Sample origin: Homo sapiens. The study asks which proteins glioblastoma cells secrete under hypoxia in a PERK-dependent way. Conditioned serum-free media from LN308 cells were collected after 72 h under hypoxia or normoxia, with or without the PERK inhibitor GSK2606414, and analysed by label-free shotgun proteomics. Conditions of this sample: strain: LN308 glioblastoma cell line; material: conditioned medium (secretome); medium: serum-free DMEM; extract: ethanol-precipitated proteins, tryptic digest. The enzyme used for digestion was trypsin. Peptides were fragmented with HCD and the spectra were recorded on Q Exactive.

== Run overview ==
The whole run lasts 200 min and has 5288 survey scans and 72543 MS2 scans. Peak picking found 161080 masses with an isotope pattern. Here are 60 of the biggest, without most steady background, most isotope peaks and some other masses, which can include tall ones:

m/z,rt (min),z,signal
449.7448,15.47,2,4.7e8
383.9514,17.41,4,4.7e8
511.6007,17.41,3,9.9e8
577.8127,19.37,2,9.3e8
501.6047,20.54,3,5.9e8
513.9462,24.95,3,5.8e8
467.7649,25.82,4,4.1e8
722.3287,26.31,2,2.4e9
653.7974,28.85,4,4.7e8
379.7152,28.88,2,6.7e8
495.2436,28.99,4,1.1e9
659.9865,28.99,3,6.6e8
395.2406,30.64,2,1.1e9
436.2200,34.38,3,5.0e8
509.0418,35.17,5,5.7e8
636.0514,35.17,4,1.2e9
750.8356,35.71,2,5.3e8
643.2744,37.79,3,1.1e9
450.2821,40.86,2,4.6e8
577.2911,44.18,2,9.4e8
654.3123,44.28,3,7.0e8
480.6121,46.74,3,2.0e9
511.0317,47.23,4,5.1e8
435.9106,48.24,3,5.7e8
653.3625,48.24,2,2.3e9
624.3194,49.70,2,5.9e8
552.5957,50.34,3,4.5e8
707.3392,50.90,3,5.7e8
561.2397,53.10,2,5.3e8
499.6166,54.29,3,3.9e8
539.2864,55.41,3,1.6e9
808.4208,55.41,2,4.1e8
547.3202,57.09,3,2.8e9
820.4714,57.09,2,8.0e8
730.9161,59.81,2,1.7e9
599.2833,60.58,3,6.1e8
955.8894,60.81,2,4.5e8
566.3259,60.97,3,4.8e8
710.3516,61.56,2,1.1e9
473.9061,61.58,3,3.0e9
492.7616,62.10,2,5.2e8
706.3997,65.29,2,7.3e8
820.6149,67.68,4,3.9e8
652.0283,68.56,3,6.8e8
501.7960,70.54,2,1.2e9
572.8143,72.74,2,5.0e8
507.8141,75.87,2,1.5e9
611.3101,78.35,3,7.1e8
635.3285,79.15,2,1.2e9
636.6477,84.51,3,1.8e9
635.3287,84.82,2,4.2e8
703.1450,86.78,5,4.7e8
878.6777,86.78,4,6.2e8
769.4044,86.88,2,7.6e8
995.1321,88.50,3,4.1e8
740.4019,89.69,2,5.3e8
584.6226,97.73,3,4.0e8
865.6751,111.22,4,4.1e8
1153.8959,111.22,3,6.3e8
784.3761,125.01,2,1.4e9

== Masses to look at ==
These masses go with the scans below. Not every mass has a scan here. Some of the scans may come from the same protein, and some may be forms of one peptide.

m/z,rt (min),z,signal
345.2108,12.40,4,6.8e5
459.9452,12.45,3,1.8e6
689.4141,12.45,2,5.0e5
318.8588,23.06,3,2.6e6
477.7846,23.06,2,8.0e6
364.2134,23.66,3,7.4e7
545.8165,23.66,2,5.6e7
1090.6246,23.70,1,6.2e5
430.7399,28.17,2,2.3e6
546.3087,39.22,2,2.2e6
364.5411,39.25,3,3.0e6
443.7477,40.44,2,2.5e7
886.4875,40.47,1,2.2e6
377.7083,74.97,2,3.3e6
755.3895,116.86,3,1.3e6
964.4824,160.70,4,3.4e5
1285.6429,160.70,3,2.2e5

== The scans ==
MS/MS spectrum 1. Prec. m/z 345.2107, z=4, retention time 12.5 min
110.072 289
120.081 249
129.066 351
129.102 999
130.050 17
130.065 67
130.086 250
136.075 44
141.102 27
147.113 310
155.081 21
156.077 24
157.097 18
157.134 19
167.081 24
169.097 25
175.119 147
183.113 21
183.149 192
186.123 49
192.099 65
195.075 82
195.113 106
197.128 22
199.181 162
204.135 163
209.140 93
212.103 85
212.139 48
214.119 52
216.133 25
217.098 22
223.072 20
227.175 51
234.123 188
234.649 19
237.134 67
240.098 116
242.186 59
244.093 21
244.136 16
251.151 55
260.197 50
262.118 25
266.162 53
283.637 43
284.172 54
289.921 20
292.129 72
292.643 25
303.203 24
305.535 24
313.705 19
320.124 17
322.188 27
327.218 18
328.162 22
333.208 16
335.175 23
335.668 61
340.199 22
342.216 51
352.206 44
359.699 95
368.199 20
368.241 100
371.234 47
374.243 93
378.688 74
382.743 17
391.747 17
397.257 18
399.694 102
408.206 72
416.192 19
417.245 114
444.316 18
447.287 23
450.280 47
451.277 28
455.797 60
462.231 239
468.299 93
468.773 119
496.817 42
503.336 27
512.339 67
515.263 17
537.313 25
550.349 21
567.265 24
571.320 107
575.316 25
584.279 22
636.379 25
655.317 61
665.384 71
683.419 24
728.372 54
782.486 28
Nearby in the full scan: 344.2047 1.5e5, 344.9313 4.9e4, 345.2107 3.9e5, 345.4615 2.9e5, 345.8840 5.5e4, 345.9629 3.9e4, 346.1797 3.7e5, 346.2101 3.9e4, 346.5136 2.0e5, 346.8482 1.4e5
Best match: EQPLKVSKALHK
Match probability: 99%
From: Alpha-1-antiproteinase (SERPINA1, P34955, Bos taurus), a common contaminant
Fragment annotation:
- imm(H), 110.072
- y(1)-18, 129.102
- y(1)-17, 130.086
- y(1), 147.113
- y(4)^2, 234.649
- b(2)-18, 240.098
- y(2)-18, 266.162
- y(2), 284.172
- int ALH, 322.188
- y(6)-18^2, 333.208
- y(6)^2, 342.216
- y(10)^3, 374.243
- y(7)-18^2, 382.743
- y(7)^2, 391.747
- y(3), 397.257
- y(8)-17^2, 447.287
- y(4)-18, 450.280
- y(8)^2, 455.797
- y(4), 468.299
- y(9)-18^2, 503.336
- y(9)^2, 512.339
- y(6), 683.419
- y(7), 782.486

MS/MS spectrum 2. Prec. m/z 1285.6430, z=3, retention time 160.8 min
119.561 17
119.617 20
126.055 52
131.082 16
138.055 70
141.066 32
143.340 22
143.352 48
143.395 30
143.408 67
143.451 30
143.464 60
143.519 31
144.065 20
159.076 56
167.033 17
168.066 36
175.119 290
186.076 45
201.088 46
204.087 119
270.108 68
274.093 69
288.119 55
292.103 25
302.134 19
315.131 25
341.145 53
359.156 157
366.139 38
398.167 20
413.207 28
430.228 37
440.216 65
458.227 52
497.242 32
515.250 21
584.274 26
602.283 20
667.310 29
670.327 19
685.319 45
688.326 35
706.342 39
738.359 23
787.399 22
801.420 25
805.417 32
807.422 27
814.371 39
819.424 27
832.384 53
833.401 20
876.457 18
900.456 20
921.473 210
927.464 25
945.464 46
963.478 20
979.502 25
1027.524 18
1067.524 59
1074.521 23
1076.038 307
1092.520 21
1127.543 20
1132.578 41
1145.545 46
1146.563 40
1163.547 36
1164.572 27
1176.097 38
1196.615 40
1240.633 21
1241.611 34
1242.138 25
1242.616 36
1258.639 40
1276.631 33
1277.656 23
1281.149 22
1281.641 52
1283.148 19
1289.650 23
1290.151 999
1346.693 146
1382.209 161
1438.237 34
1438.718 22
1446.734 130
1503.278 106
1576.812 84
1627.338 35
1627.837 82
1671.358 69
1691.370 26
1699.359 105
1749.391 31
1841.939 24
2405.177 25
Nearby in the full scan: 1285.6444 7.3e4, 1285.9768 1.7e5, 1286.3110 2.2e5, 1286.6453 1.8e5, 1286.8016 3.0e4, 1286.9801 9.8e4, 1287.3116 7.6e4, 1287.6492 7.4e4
Best match: GTEAVGSTFLEAIPMSLPPDVEFNRPFLC[Carbamidomethyl]ILYDR
Match probability: 99%
From: Alpha-1-antiproteinase (SERPINA1, P34955, Bos taurus), a common contaminant
Fragment annotation:
- a(2), 131.082
- b(2)-18, 141.066
- b(2), 159.076
- y(1), 175.119
- int EA, 201.088
- b(3)-18, 270.108
- b(3), 288.119
- int TEA, 302.134
- b(4)-18, 341.145
- b(4), 359.156
- a(5), 430.228
- b(5)-18, 440.216
- b(5), 458.227
- b(6)-18, 497.242
- b(6), 515.250
- b(7)-18, 584.274
- b(7), 602.283
- b(8)-18, 685.319
- y(12)^2, 807.422
- b(9)-18, 832.384
- y(14)^2, 921.473
- b(10)-18, 945.464
- b(10), 963.478
- y(16)^2, 1027.524
- y(17)-17^2, 1067.524
- b(11)-18, 1074.521
- y(17)^2, 1076.038
- b(11), 1092.520
- y(18)^2, 1132.578
- b(12)-18, 1145.545
- b(12), 1163.547
- y(19)^2, 1176.097
- y(9), 1196.615
- y(20)^2, 1241.611
- b(13)-18, 1258.639
- b(13), 1276.631
- y(21)-18^2, 1281.149
- y(21)-17^2, 1281.641
- y(21)^2, 1290.151
- y(22)^2, 1346.693
- y(23)^2, 1382.209
- y(24)-17^2, 1438.237
- y(24)^2, 1446.734
- y(25)^2, 1503.278
- y(26)^2, 1576.812
- y(27)^2, 1627.338
- y(27)^2+i, 1627.837
- y(29)^2, 1699.359
- y(14), 1841.939

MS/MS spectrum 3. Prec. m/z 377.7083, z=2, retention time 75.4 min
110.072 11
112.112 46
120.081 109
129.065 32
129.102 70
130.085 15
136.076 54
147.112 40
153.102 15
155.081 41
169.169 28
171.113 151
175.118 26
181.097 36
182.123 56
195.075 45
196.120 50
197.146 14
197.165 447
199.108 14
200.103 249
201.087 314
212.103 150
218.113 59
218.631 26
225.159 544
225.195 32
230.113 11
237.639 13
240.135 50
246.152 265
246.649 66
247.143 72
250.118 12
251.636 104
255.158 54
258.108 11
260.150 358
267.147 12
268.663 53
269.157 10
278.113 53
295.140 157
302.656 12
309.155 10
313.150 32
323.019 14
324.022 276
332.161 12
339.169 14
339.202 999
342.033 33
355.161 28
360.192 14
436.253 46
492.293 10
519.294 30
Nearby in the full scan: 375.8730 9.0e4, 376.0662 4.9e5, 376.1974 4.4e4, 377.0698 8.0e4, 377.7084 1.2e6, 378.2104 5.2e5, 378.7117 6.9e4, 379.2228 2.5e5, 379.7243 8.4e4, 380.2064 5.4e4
Best match: [Delta:H(2)C(2)]-VVNPTQA
Match probability: 90%
From: Alpha-1-antiproteinase (SERPINA1, P34955, Bos taurus), a common contaminant
Fragment annotation:
- int PT-28, 171.113
- int PT-18, 181.097
- a(2), 197.165
- int PT, 199.108
- y(2)-18, 200.103
- y(2)-17, 201.087
- int NP, 212.103
- y(2), 218.113
- b(2), 225.159
- int TQ, 230.113
- int NPT-18, 295.140
- int NPT, 313.150
- b(3), 339.202
- b(4), 436.253
- b(5)-18, 519.294

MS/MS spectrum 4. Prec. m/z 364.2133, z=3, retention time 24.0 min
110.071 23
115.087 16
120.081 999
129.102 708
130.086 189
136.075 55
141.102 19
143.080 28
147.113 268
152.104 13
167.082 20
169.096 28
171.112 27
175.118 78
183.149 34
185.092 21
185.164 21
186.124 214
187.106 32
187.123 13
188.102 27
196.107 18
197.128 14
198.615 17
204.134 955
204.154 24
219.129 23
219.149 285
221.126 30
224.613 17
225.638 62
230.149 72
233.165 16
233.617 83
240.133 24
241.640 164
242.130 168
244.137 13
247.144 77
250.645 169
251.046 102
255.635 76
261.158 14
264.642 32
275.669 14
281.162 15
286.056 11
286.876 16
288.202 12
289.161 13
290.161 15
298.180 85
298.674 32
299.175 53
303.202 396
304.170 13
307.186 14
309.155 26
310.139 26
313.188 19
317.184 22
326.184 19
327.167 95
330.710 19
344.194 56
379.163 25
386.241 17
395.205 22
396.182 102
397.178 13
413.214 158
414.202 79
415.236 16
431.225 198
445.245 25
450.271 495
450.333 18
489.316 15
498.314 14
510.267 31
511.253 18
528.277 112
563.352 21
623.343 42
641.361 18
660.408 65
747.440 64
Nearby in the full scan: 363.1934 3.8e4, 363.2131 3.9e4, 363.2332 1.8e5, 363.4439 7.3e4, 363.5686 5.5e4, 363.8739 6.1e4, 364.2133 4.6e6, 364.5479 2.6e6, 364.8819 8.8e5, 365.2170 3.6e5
Best match: NTKSPLFVGK
Match probability: 99%
From: Alpha-1-antiproteinase (SERPINA1, P34955, Bos taurus), a common contaminant
Fragment annotation:
- imm(F), 120.081
- y(1)-18, 129.102
- y(1)-17, 130.086
- y(1), 147.113
- y(3)^2, 152.104
- int SP-18, 167.082
- int SP, 185.092
- y(2)-18, 186.124
- y(2)-17, 187.106
- a(2), 188.102
- y(2), 204.134
- int FV-28, 219.149
- y(4)^2, 225.638
- int TK, 230.149
- int LF-28, 233.165
- int FV, 247.144
- b(5)-18^2, 255.635
- int LF, 261.158
- b(5)^2, 264.642
- y(3), 303.202
- int KSP, 313.188
- int TKS, 317.184
- b(3)-18, 326.184
- b(3)-17, 327.167
- y(6)^2, 330.710
- b(3), 344.194
- b(4)-18, 413.214
- b(4)-17, 414.202
- b(4), 431.225
- int SPLF, 445.245
- y(4), 450.271
- b(5)-18, 510.267
- b(5)-17, 511.253
- b(5), 528.277
- y(5), 563.352
- b(6), 641.361
- y(6), 660.408
- y(7), 747.440

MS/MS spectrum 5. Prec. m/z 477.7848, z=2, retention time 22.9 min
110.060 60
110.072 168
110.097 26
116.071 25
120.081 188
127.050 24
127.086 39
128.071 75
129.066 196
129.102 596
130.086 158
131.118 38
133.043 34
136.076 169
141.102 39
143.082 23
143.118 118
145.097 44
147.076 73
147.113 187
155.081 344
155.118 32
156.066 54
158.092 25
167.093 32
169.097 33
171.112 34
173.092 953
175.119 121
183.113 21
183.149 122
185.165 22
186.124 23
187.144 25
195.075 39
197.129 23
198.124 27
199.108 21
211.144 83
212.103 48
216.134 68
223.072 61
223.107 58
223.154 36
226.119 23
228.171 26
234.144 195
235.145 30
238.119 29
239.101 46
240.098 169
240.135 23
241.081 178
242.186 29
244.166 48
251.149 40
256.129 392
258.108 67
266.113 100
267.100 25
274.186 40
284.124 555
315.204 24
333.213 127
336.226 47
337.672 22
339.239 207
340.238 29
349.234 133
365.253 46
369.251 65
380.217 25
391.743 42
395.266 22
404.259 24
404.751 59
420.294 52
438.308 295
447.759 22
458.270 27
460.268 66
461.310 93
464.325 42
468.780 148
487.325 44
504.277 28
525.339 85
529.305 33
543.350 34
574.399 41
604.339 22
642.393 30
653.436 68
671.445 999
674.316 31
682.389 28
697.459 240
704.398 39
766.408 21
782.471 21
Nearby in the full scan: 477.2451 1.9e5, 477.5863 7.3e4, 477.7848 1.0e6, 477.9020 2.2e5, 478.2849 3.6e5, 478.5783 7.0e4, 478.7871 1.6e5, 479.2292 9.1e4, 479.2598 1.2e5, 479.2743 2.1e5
Best match: [Delta:H(2)C(2)]-EQPLKVSK
Match probability: 90%
From: Alpha-1-antiproteinase (SERPINA1, P34955, Bos taurus), a common contaminant
Fragment annotation:
- a(1), 128.071
- y(1)-18, 129.102
- y(1)-17, 130.086
- y(1), 147.113
- b(1), 156.066
- y(2)-18, 216.134
- y(2), 234.144
- a(2), 256.129
- b(2)-18, 266.113
- b(2)-17, 267.100
- b(2), 284.124
- y(3)-18, 315.204
- y(3), 333.213
- y(6)^2, 336.226
- int PLK, 339.239
- y(7)-17^2, 391.743
- int PLKV, 438.308
- y(4), 461.310
- prec-18^2, 468.780
- int PLKVS, 525.339
- b(5)-18, 604.339
- y(6)-18, 653.436
- y(6), 671.445
- b(6)-17, 704.398
- y(7)-17, 782.471

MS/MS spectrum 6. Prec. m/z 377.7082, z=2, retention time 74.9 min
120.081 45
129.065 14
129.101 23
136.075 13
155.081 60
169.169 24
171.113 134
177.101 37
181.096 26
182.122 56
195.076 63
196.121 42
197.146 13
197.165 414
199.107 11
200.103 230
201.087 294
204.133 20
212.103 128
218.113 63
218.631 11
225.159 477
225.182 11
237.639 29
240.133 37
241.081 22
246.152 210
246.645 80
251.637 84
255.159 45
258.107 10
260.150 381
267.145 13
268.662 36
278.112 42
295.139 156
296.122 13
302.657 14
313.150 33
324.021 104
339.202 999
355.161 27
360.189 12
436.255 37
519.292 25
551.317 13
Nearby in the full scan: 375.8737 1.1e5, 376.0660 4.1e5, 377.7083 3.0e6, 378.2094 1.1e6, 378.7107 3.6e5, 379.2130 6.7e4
The same precursor as scan 3 and at about the same time. Recurring here: scan 3's b(2), b(3), b(4) and y(2).
Best match: [Delta:H(2)C(2)]-VVNPTQA
Match probability: 90%
From: Alpha-1-antiproteinase (SERPINA1, P34955, Bos taurus), a common contaminant
Fragment annotation:
- int PT-28, 171.113
- int PT-18, 181.096
- a(2), 197.165
- int PT, 199.107
- y(2)-18, 200.103
- y(2)-17, 201.087
- int NP, 212.103
- y(2), 218.113
- b(2), 225.159
- int NPT-18, 295.139
- int NPT, 313.150
- b(3), 339.202
- b(4), 436.255
- b(5)-18, 519.292

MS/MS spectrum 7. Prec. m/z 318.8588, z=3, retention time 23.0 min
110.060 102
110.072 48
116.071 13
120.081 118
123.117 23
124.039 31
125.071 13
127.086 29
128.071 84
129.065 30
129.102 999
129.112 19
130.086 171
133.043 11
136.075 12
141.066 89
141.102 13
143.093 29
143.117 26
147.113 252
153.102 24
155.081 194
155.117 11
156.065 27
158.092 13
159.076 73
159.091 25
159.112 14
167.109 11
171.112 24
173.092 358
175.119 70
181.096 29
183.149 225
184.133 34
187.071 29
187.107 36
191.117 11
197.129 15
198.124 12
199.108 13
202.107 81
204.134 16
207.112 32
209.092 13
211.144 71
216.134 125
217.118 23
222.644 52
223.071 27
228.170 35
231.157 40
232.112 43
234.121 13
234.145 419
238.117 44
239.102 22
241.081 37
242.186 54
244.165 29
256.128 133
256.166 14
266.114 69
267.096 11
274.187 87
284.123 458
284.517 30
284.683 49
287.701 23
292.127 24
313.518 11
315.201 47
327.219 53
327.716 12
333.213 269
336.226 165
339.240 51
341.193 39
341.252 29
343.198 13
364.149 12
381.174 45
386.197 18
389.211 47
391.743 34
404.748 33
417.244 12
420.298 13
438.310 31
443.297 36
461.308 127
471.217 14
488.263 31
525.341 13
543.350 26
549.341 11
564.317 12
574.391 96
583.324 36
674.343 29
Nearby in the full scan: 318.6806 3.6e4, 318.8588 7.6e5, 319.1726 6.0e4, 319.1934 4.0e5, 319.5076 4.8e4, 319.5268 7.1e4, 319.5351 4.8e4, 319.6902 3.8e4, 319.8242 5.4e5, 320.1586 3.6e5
The same neutral mass as scan 5, in a different charge state and at about the same time. The peaks in common include that scan's b(1), b(2), y(1), y(2), y(3), y(4) and y(6)^2.
Best match: [Delta:H(2)C(2)]-EQPLKVSK
Match probability: 85%
From: Alpha-1-antiproteinase (SERPINA1, P34955, Bos taurus), a common contaminant
Fragment annotation:
- a(1), 128.071
- y(1)-18, 129.102
- y(1)-17, 130.086
- y(1), 147.113
- b(1), 156.065
- int VS-28, 159.112
- y(3)^2, 167.109
- int PL-28, 183.149
- int VS, 187.107
- int PL, 211.144
- y(2)-18, 216.134
- y(2)-17, 217.118
- y(4)-17^2, 222.644
- int KV, 228.170
- y(4)^2, 231.157
- y(2), 234.145
- int LK, 242.186
- a(2), 256.128
- b(2)-18, 266.114
- b(2)-17, 267.096
- b(2), 284.123
- y(5)^2, 287.701
- y(3)-18, 315.201
- y(6)-18^2, 327.219
- y(6)-17^2, 327.716
- y(3), 333.213
- y(6)^2, 336.226
- int PLK, 339.240
- int LKV, 341.252
- b(3)-17, 364.149
- b(3), 381.174
- y(7)-17^2, 391.743
- int PLKV, 438.310
- y(4)-18, 443.297
- y(4), 461.308
- int PLKVS, 525.341
- y(5), 574.391

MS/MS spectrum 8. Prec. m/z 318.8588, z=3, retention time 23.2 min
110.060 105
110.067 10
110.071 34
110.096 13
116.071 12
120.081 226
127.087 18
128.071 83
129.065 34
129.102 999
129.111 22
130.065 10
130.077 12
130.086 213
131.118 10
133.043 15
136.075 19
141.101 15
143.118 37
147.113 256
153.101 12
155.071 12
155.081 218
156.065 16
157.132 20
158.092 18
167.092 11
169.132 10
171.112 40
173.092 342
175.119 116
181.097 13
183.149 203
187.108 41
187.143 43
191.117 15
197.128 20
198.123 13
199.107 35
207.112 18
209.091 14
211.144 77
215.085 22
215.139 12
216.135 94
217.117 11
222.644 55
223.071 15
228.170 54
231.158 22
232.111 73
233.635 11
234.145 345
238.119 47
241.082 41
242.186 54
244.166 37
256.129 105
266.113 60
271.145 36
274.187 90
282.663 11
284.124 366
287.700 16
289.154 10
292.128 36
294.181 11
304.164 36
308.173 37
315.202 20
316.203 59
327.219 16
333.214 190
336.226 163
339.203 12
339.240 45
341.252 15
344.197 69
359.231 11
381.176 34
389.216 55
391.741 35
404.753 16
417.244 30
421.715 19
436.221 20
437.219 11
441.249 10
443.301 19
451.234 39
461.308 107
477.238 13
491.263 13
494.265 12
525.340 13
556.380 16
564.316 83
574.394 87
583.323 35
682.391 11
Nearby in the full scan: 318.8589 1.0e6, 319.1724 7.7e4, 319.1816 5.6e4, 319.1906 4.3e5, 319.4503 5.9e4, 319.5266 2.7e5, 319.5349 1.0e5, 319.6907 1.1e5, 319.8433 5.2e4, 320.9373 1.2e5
The same precursor as scan 7 and at about the same time. The peaks in common include that scan's y(1), y(2), y(3), y(4), y(4)^2, y(5), y(5)^2 and y(6)^2.
Best match: [Delta:H(2)C(2)]-EQPLKVSK
Match probability: 90%
From: Alpha-1-antiproteinase (SERPINA1, P34955, Bos taurus), a common contaminant
Fragment annotation:
- a(1), 128.071
- y(1)-18, 129.102
- y(1)-17, 130.086
- y(1), 147.113
- b(1), 156.065
- y(2)-18, 216.135
- y(2)-17, 217.117
- y(4)-17^2, 222.644
- y(4)^2, 231.158
- y(2), 234.145
- a(2), 256.129
- b(2)-18, 266.113
- b(2), 284.124
- y(5)^2, 287.700
- y(3)-18, 315.202
- y(6)-18^2, 327.219
- y(3), 333.214
- y(6)^2, 336.226
- int QPL, 339.203
- int PLK, 339.240
- int LKV, 341.252
- b(3), 381.176
- y(7)-17^2, 391.741
- y(4)-18, 443.301
- y(4), 461.308
- b(4)-17, 477.238
- b(4), 494.265
- int PLKVS, 525.340
- y(5)-18, 556.380
- y(5), 574.394

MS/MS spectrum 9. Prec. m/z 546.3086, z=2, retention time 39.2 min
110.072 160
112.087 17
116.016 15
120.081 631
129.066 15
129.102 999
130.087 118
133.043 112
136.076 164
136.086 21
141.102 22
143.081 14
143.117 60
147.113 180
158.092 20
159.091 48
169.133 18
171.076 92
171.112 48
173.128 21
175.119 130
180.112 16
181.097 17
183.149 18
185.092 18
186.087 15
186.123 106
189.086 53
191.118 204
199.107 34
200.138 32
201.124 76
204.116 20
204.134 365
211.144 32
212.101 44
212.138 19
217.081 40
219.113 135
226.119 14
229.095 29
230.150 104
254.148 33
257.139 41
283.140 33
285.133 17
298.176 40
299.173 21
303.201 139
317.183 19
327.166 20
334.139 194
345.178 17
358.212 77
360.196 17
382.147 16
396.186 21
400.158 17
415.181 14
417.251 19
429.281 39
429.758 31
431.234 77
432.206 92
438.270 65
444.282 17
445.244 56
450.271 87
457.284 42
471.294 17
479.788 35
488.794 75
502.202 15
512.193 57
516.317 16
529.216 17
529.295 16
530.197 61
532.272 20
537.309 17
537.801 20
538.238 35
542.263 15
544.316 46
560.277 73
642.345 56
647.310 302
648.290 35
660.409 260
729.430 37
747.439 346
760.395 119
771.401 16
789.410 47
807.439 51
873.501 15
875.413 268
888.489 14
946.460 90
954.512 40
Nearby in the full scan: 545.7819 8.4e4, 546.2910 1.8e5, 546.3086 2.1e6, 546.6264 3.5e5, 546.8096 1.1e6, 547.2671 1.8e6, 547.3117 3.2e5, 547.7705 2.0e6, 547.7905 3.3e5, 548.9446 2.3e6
Relative to scan 4, this peptide measures about 0.98 Da heavier. The peaks in common include that scan's y(1), y(2), y(3), y(4), y(6) and y(7). Moved by the same mass: that scan's b(3) to 345.178, b(4) to 432.206, b(6) to 642.345.
Best match: N[Deamidated]TKSPLFVGK
Match probability: 99%
From: Alpha-1-antiproteinase (SERPINA1, P34955, Bos taurus), a common contaminant
Fragment annotation:
- imm(F), 120.081
- y(1)-18, 129.102
- y(1)-17, 130.087
- y(1), 147.113
- y(2)-18, 186.123
- a(2), 189.086
- y(2), 204.134
- b(2), 217.081
- int SPL, 298.176
- y(3), 303.201
- a(3), 317.183
- b(3)-18, 327.166
- b(3), 345.178
- int PLF, 358.212
- b(4)-17, 415.181
- int LFVG, 417.251
- y(8)-17^2, 429.758
- b(4), 432.206
- y(8)^2, 438.270
- int SPLF, 445.244
- y(4), 450.271
- int PLFV, 457.284
- y(9)-18^2, 479.788
- y(9)^2, 488.794
- prec-18^2, 537.309
- prec-17^2, 537.801
- b(6), 642.345
- y(6), 660.409
- y(7)-18, 729.430
- y(7), 747.439
- b(7)-18, 771.401
- b(7), 789.410
- b(8), 888.489

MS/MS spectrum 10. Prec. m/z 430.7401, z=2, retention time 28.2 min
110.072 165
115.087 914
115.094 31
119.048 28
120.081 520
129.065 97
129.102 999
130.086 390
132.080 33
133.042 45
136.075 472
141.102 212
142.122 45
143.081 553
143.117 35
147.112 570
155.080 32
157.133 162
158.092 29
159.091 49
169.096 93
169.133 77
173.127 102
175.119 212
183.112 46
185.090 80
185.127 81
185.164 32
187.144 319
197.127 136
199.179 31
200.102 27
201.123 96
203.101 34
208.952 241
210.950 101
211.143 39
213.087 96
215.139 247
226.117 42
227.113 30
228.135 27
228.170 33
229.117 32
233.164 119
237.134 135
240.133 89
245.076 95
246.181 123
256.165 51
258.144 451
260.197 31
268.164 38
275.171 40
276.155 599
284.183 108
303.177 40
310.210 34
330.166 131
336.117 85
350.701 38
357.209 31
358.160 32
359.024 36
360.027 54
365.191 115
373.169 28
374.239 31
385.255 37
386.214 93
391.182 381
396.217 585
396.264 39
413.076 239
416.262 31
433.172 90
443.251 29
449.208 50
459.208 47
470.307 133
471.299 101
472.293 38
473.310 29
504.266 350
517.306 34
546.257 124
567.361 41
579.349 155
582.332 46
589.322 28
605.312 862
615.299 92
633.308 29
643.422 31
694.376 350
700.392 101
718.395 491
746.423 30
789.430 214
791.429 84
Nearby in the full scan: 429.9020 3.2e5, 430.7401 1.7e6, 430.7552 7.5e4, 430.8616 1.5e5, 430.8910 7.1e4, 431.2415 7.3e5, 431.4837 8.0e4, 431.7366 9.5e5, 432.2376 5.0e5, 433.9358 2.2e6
Best match: AALTIDEK
Match probability: 99%
From: Alpha-1-antiproteinase (SERPINA1, P34955, Bos taurus), a common contaminant
Fragment annotation:
- a(2), 115.087
- y(1)-18, 129.102
- y(1)-17, 130.086
- b(2), 143.081
- y(1), 147.112
- int AL-28, 157.133
- int AL, 185.127
- int LT-28, 187.144
- int LT-18, 197.127
- int ID-28, 201.123
- int LT, 215.139
- a(3), 228.170
- int ID, 229.117
- int DE, 245.076
- b(3), 256.165
- y(2)-18, 258.144
- y(2), 276.155
- int TID, 330.166
- y(6)-18^2, 350.701
- b(4), 357.209
- int IDE, 358.160
- y(3)-18, 373.169
- y(7)-18^2, 386.214
- y(3), 391.182
- int LTID, 443.251
- int TIDE, 459.208
- y(4), 504.266
- y(5), 605.312
- y(6)-18, 700.392
- y(6), 718.395
- y(7), 789.430

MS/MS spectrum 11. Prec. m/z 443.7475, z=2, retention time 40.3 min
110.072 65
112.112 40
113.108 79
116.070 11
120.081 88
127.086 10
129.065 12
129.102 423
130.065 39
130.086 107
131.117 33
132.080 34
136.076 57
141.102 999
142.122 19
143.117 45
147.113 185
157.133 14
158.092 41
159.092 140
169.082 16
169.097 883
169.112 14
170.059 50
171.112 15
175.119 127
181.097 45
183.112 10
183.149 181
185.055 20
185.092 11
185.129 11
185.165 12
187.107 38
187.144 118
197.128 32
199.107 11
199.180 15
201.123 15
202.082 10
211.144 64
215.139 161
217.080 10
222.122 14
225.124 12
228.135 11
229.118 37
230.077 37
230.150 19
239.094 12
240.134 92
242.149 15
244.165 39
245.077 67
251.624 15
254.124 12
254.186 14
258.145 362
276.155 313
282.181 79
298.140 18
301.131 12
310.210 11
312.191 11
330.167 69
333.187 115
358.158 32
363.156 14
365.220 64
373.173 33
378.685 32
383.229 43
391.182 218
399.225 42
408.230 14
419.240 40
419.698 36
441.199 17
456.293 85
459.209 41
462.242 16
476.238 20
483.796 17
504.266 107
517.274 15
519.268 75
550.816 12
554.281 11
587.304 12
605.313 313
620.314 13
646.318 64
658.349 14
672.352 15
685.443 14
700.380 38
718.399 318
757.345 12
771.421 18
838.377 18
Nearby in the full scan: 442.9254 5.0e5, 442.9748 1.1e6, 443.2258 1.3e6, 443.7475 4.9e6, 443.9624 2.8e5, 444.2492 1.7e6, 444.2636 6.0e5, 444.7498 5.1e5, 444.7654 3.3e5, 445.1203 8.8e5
Compared with scan 10, the neutral mass is about 26.01 Da heavier. Shared peaks include that scan's y(1), y(2), y(3), y(4), y(5) and y(6). Moved by the same mass: scan 10's b(2) to 169.097, b(3) to 282.181, b(4) to 383.229.
Best match: [Delta:H(2)C(2)]-AALTIDEK
Match probability: 85%
From: Alpha-1-antiproteinase (SERPINA1, P34955, Bos taurus), a common contaminant
Fragment annotation:
- y(1)-18, 129.102
- y(1)-17, 130.086
- a(2), 141.102
- y(1), 147.113
- int AL-28, 157.133
- b(2), 169.097
- int AL, 185.129
- int LT-28, 187.144
- int LT-18, 197.128
- int ID-28, 201.123
- int LT, 215.139
- int DE-28, 217.080
- int ID, 229.118
- int DE, 245.077
- a(3), 254.186
- y(2)-18, 258.145
- y(2), 276.155
- b(3), 282.181
- int TID, 330.167
- int IDE, 358.158
- b(4)-18, 365.220
- y(3)-18, 373.173
- b(4), 383.229
- y(3), 391.182
- int TIDE, 459.209
- y(4), 504.266
- y(5)-18, 587.304
- y(5), 605.313
- y(6)-18, 700.380
- y(6), 718.399
- y(7)-18, 771.421

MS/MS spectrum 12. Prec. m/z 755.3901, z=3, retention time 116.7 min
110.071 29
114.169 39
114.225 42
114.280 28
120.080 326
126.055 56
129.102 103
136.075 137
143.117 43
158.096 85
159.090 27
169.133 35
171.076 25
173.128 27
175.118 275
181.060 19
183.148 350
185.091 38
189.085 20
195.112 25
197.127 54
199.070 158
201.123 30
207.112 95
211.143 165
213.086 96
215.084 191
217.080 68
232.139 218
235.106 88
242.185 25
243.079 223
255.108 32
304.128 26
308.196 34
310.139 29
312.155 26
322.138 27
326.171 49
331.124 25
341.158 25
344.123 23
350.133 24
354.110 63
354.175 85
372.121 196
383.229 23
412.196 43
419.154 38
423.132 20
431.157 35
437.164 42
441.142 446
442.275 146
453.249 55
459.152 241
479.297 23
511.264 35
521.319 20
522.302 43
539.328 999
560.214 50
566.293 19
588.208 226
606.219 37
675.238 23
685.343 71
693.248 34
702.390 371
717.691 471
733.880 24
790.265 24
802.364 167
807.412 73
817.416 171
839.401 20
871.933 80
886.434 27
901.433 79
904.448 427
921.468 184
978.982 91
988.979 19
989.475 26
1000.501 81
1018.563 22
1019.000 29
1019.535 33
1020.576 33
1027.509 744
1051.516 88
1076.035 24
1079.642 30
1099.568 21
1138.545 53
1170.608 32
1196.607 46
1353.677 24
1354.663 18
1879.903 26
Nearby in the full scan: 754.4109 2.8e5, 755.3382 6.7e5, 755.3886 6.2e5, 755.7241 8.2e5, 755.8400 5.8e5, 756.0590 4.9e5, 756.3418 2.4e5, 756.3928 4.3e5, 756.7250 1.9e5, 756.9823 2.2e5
Compared with scan 2, the neutral mass is about 1590.76 Da lighter. Shared peaks include that scan's y(1), y(9), y(12)^2, y(14)^2, y(16)^2 and y(17)^2.
Best match: LPPDVEFNRPFLC[Carbamidomethyl]ILYDR
Match probability: 99%
From: Alpha-1-antiproteinase (SERPINA1, P34955, Bos taurus), a common contaminant
Fragment annotation:
- imm(F), 120.080
- imm(Y), 136.075
- y(1), 175.118
- a(2), 183.148
- b(2), 211.143
- b(3), 308.196
- int PPD, 310.139
- int PDV, 312.155
- y(4), 566.293
- y(16)^3, 685.343
- y(17)^3, 717.691
- y(11)^2, 733.880
- y(12)^2, 807.412
- y(6), 839.401
- y(13)^2, 871.933
- y(14)^2, 921.468
- y(15)^2, 978.982
- y(16)-17^2, 1019.000
- y(16)^2, 1027.509
- b(9)-17, 1051.516
- y(17)^2, 1076.035
- y(9), 1196.607

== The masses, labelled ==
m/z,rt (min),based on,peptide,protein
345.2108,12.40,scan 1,EQPLKVSKALHK,"SERPINA1 of Bos taurus, a contaminant"
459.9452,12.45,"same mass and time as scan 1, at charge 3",EQPLKVSKALHK,"SERPINA1 of Bos taurus, a contaminant"
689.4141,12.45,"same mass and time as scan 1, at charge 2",EQPLKVSKALHK,"SERPINA1 of Bos taurus, a contaminant"
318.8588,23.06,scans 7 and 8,[Delta:H(2)C(2)]-EQPLKVSK,"SERPINA1 of Bos taurus, a contaminant"
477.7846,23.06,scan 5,[Delta:H(2)C(2)]-EQPLKVSK,"SERPINA1 of Bos taurus, a contaminant"
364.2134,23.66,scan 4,NTKSPLFVGK,"SERPINA1 of Bos taurus, a contaminant"
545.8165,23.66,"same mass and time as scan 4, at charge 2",NTKSPLFVGK,"SERPINA1 of Bos taurus, a contaminant"
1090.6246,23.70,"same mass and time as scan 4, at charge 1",NTKSPLFVGK,"SERPINA1 of Bos taurus, a contaminant"
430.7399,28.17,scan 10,AALTIDEK,"SERPINA1 of Bos taurus, a contaminant"
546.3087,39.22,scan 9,N[Deamidated]TKSPLFVGK,"SERPINA1 of Bos taurus, a contaminant"
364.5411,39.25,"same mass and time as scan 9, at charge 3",N[Deamidated]TKSPLFVGK,"SERPINA1 of Bos taurus, a contaminant"
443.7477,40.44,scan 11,[Delta:H(2)C(2)]-AALTIDEK,"SERPINA1 of Bos taurus, a contaminant"
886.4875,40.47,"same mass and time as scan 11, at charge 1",[Delta:H(2)C(2)]-AALTIDEK,"SERPINA1 of Bos taurus, a contaminant"
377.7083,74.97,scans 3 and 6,[Delta:H(2)C(2)]-VVNPTQA,"SERPINA1 of Bos taurus, a contaminant"
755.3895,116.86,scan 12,LPPDVEFNRPFLC[Carbamidomethyl]ILYDR,"SERPINA1 of Bos taurus, a contaminant"
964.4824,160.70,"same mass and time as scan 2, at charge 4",GTEAVGSTFLEAIPMSLPPDVEFNRPFLC[Carbamidomethyl]ILYDR,"SERPINA1 of Bos taurus, a contaminant"
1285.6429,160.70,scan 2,GTEAVGSTFLEAIPMSLPPDVEFNRPFLC[Carbamidomethyl]ILYDR,"SERPINA1 of Bos taurus, a contaminant"

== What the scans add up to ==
- Scans 1, 2, 3, 4, 5, 6, 7, 8, 9, 10, 11 and 12: 7 peptides of Alpha-1-antiproteinase (SERPINA1, P34955, Bos taurus), a common contaminant. These scans cover residues 346-416 of its 416 residues.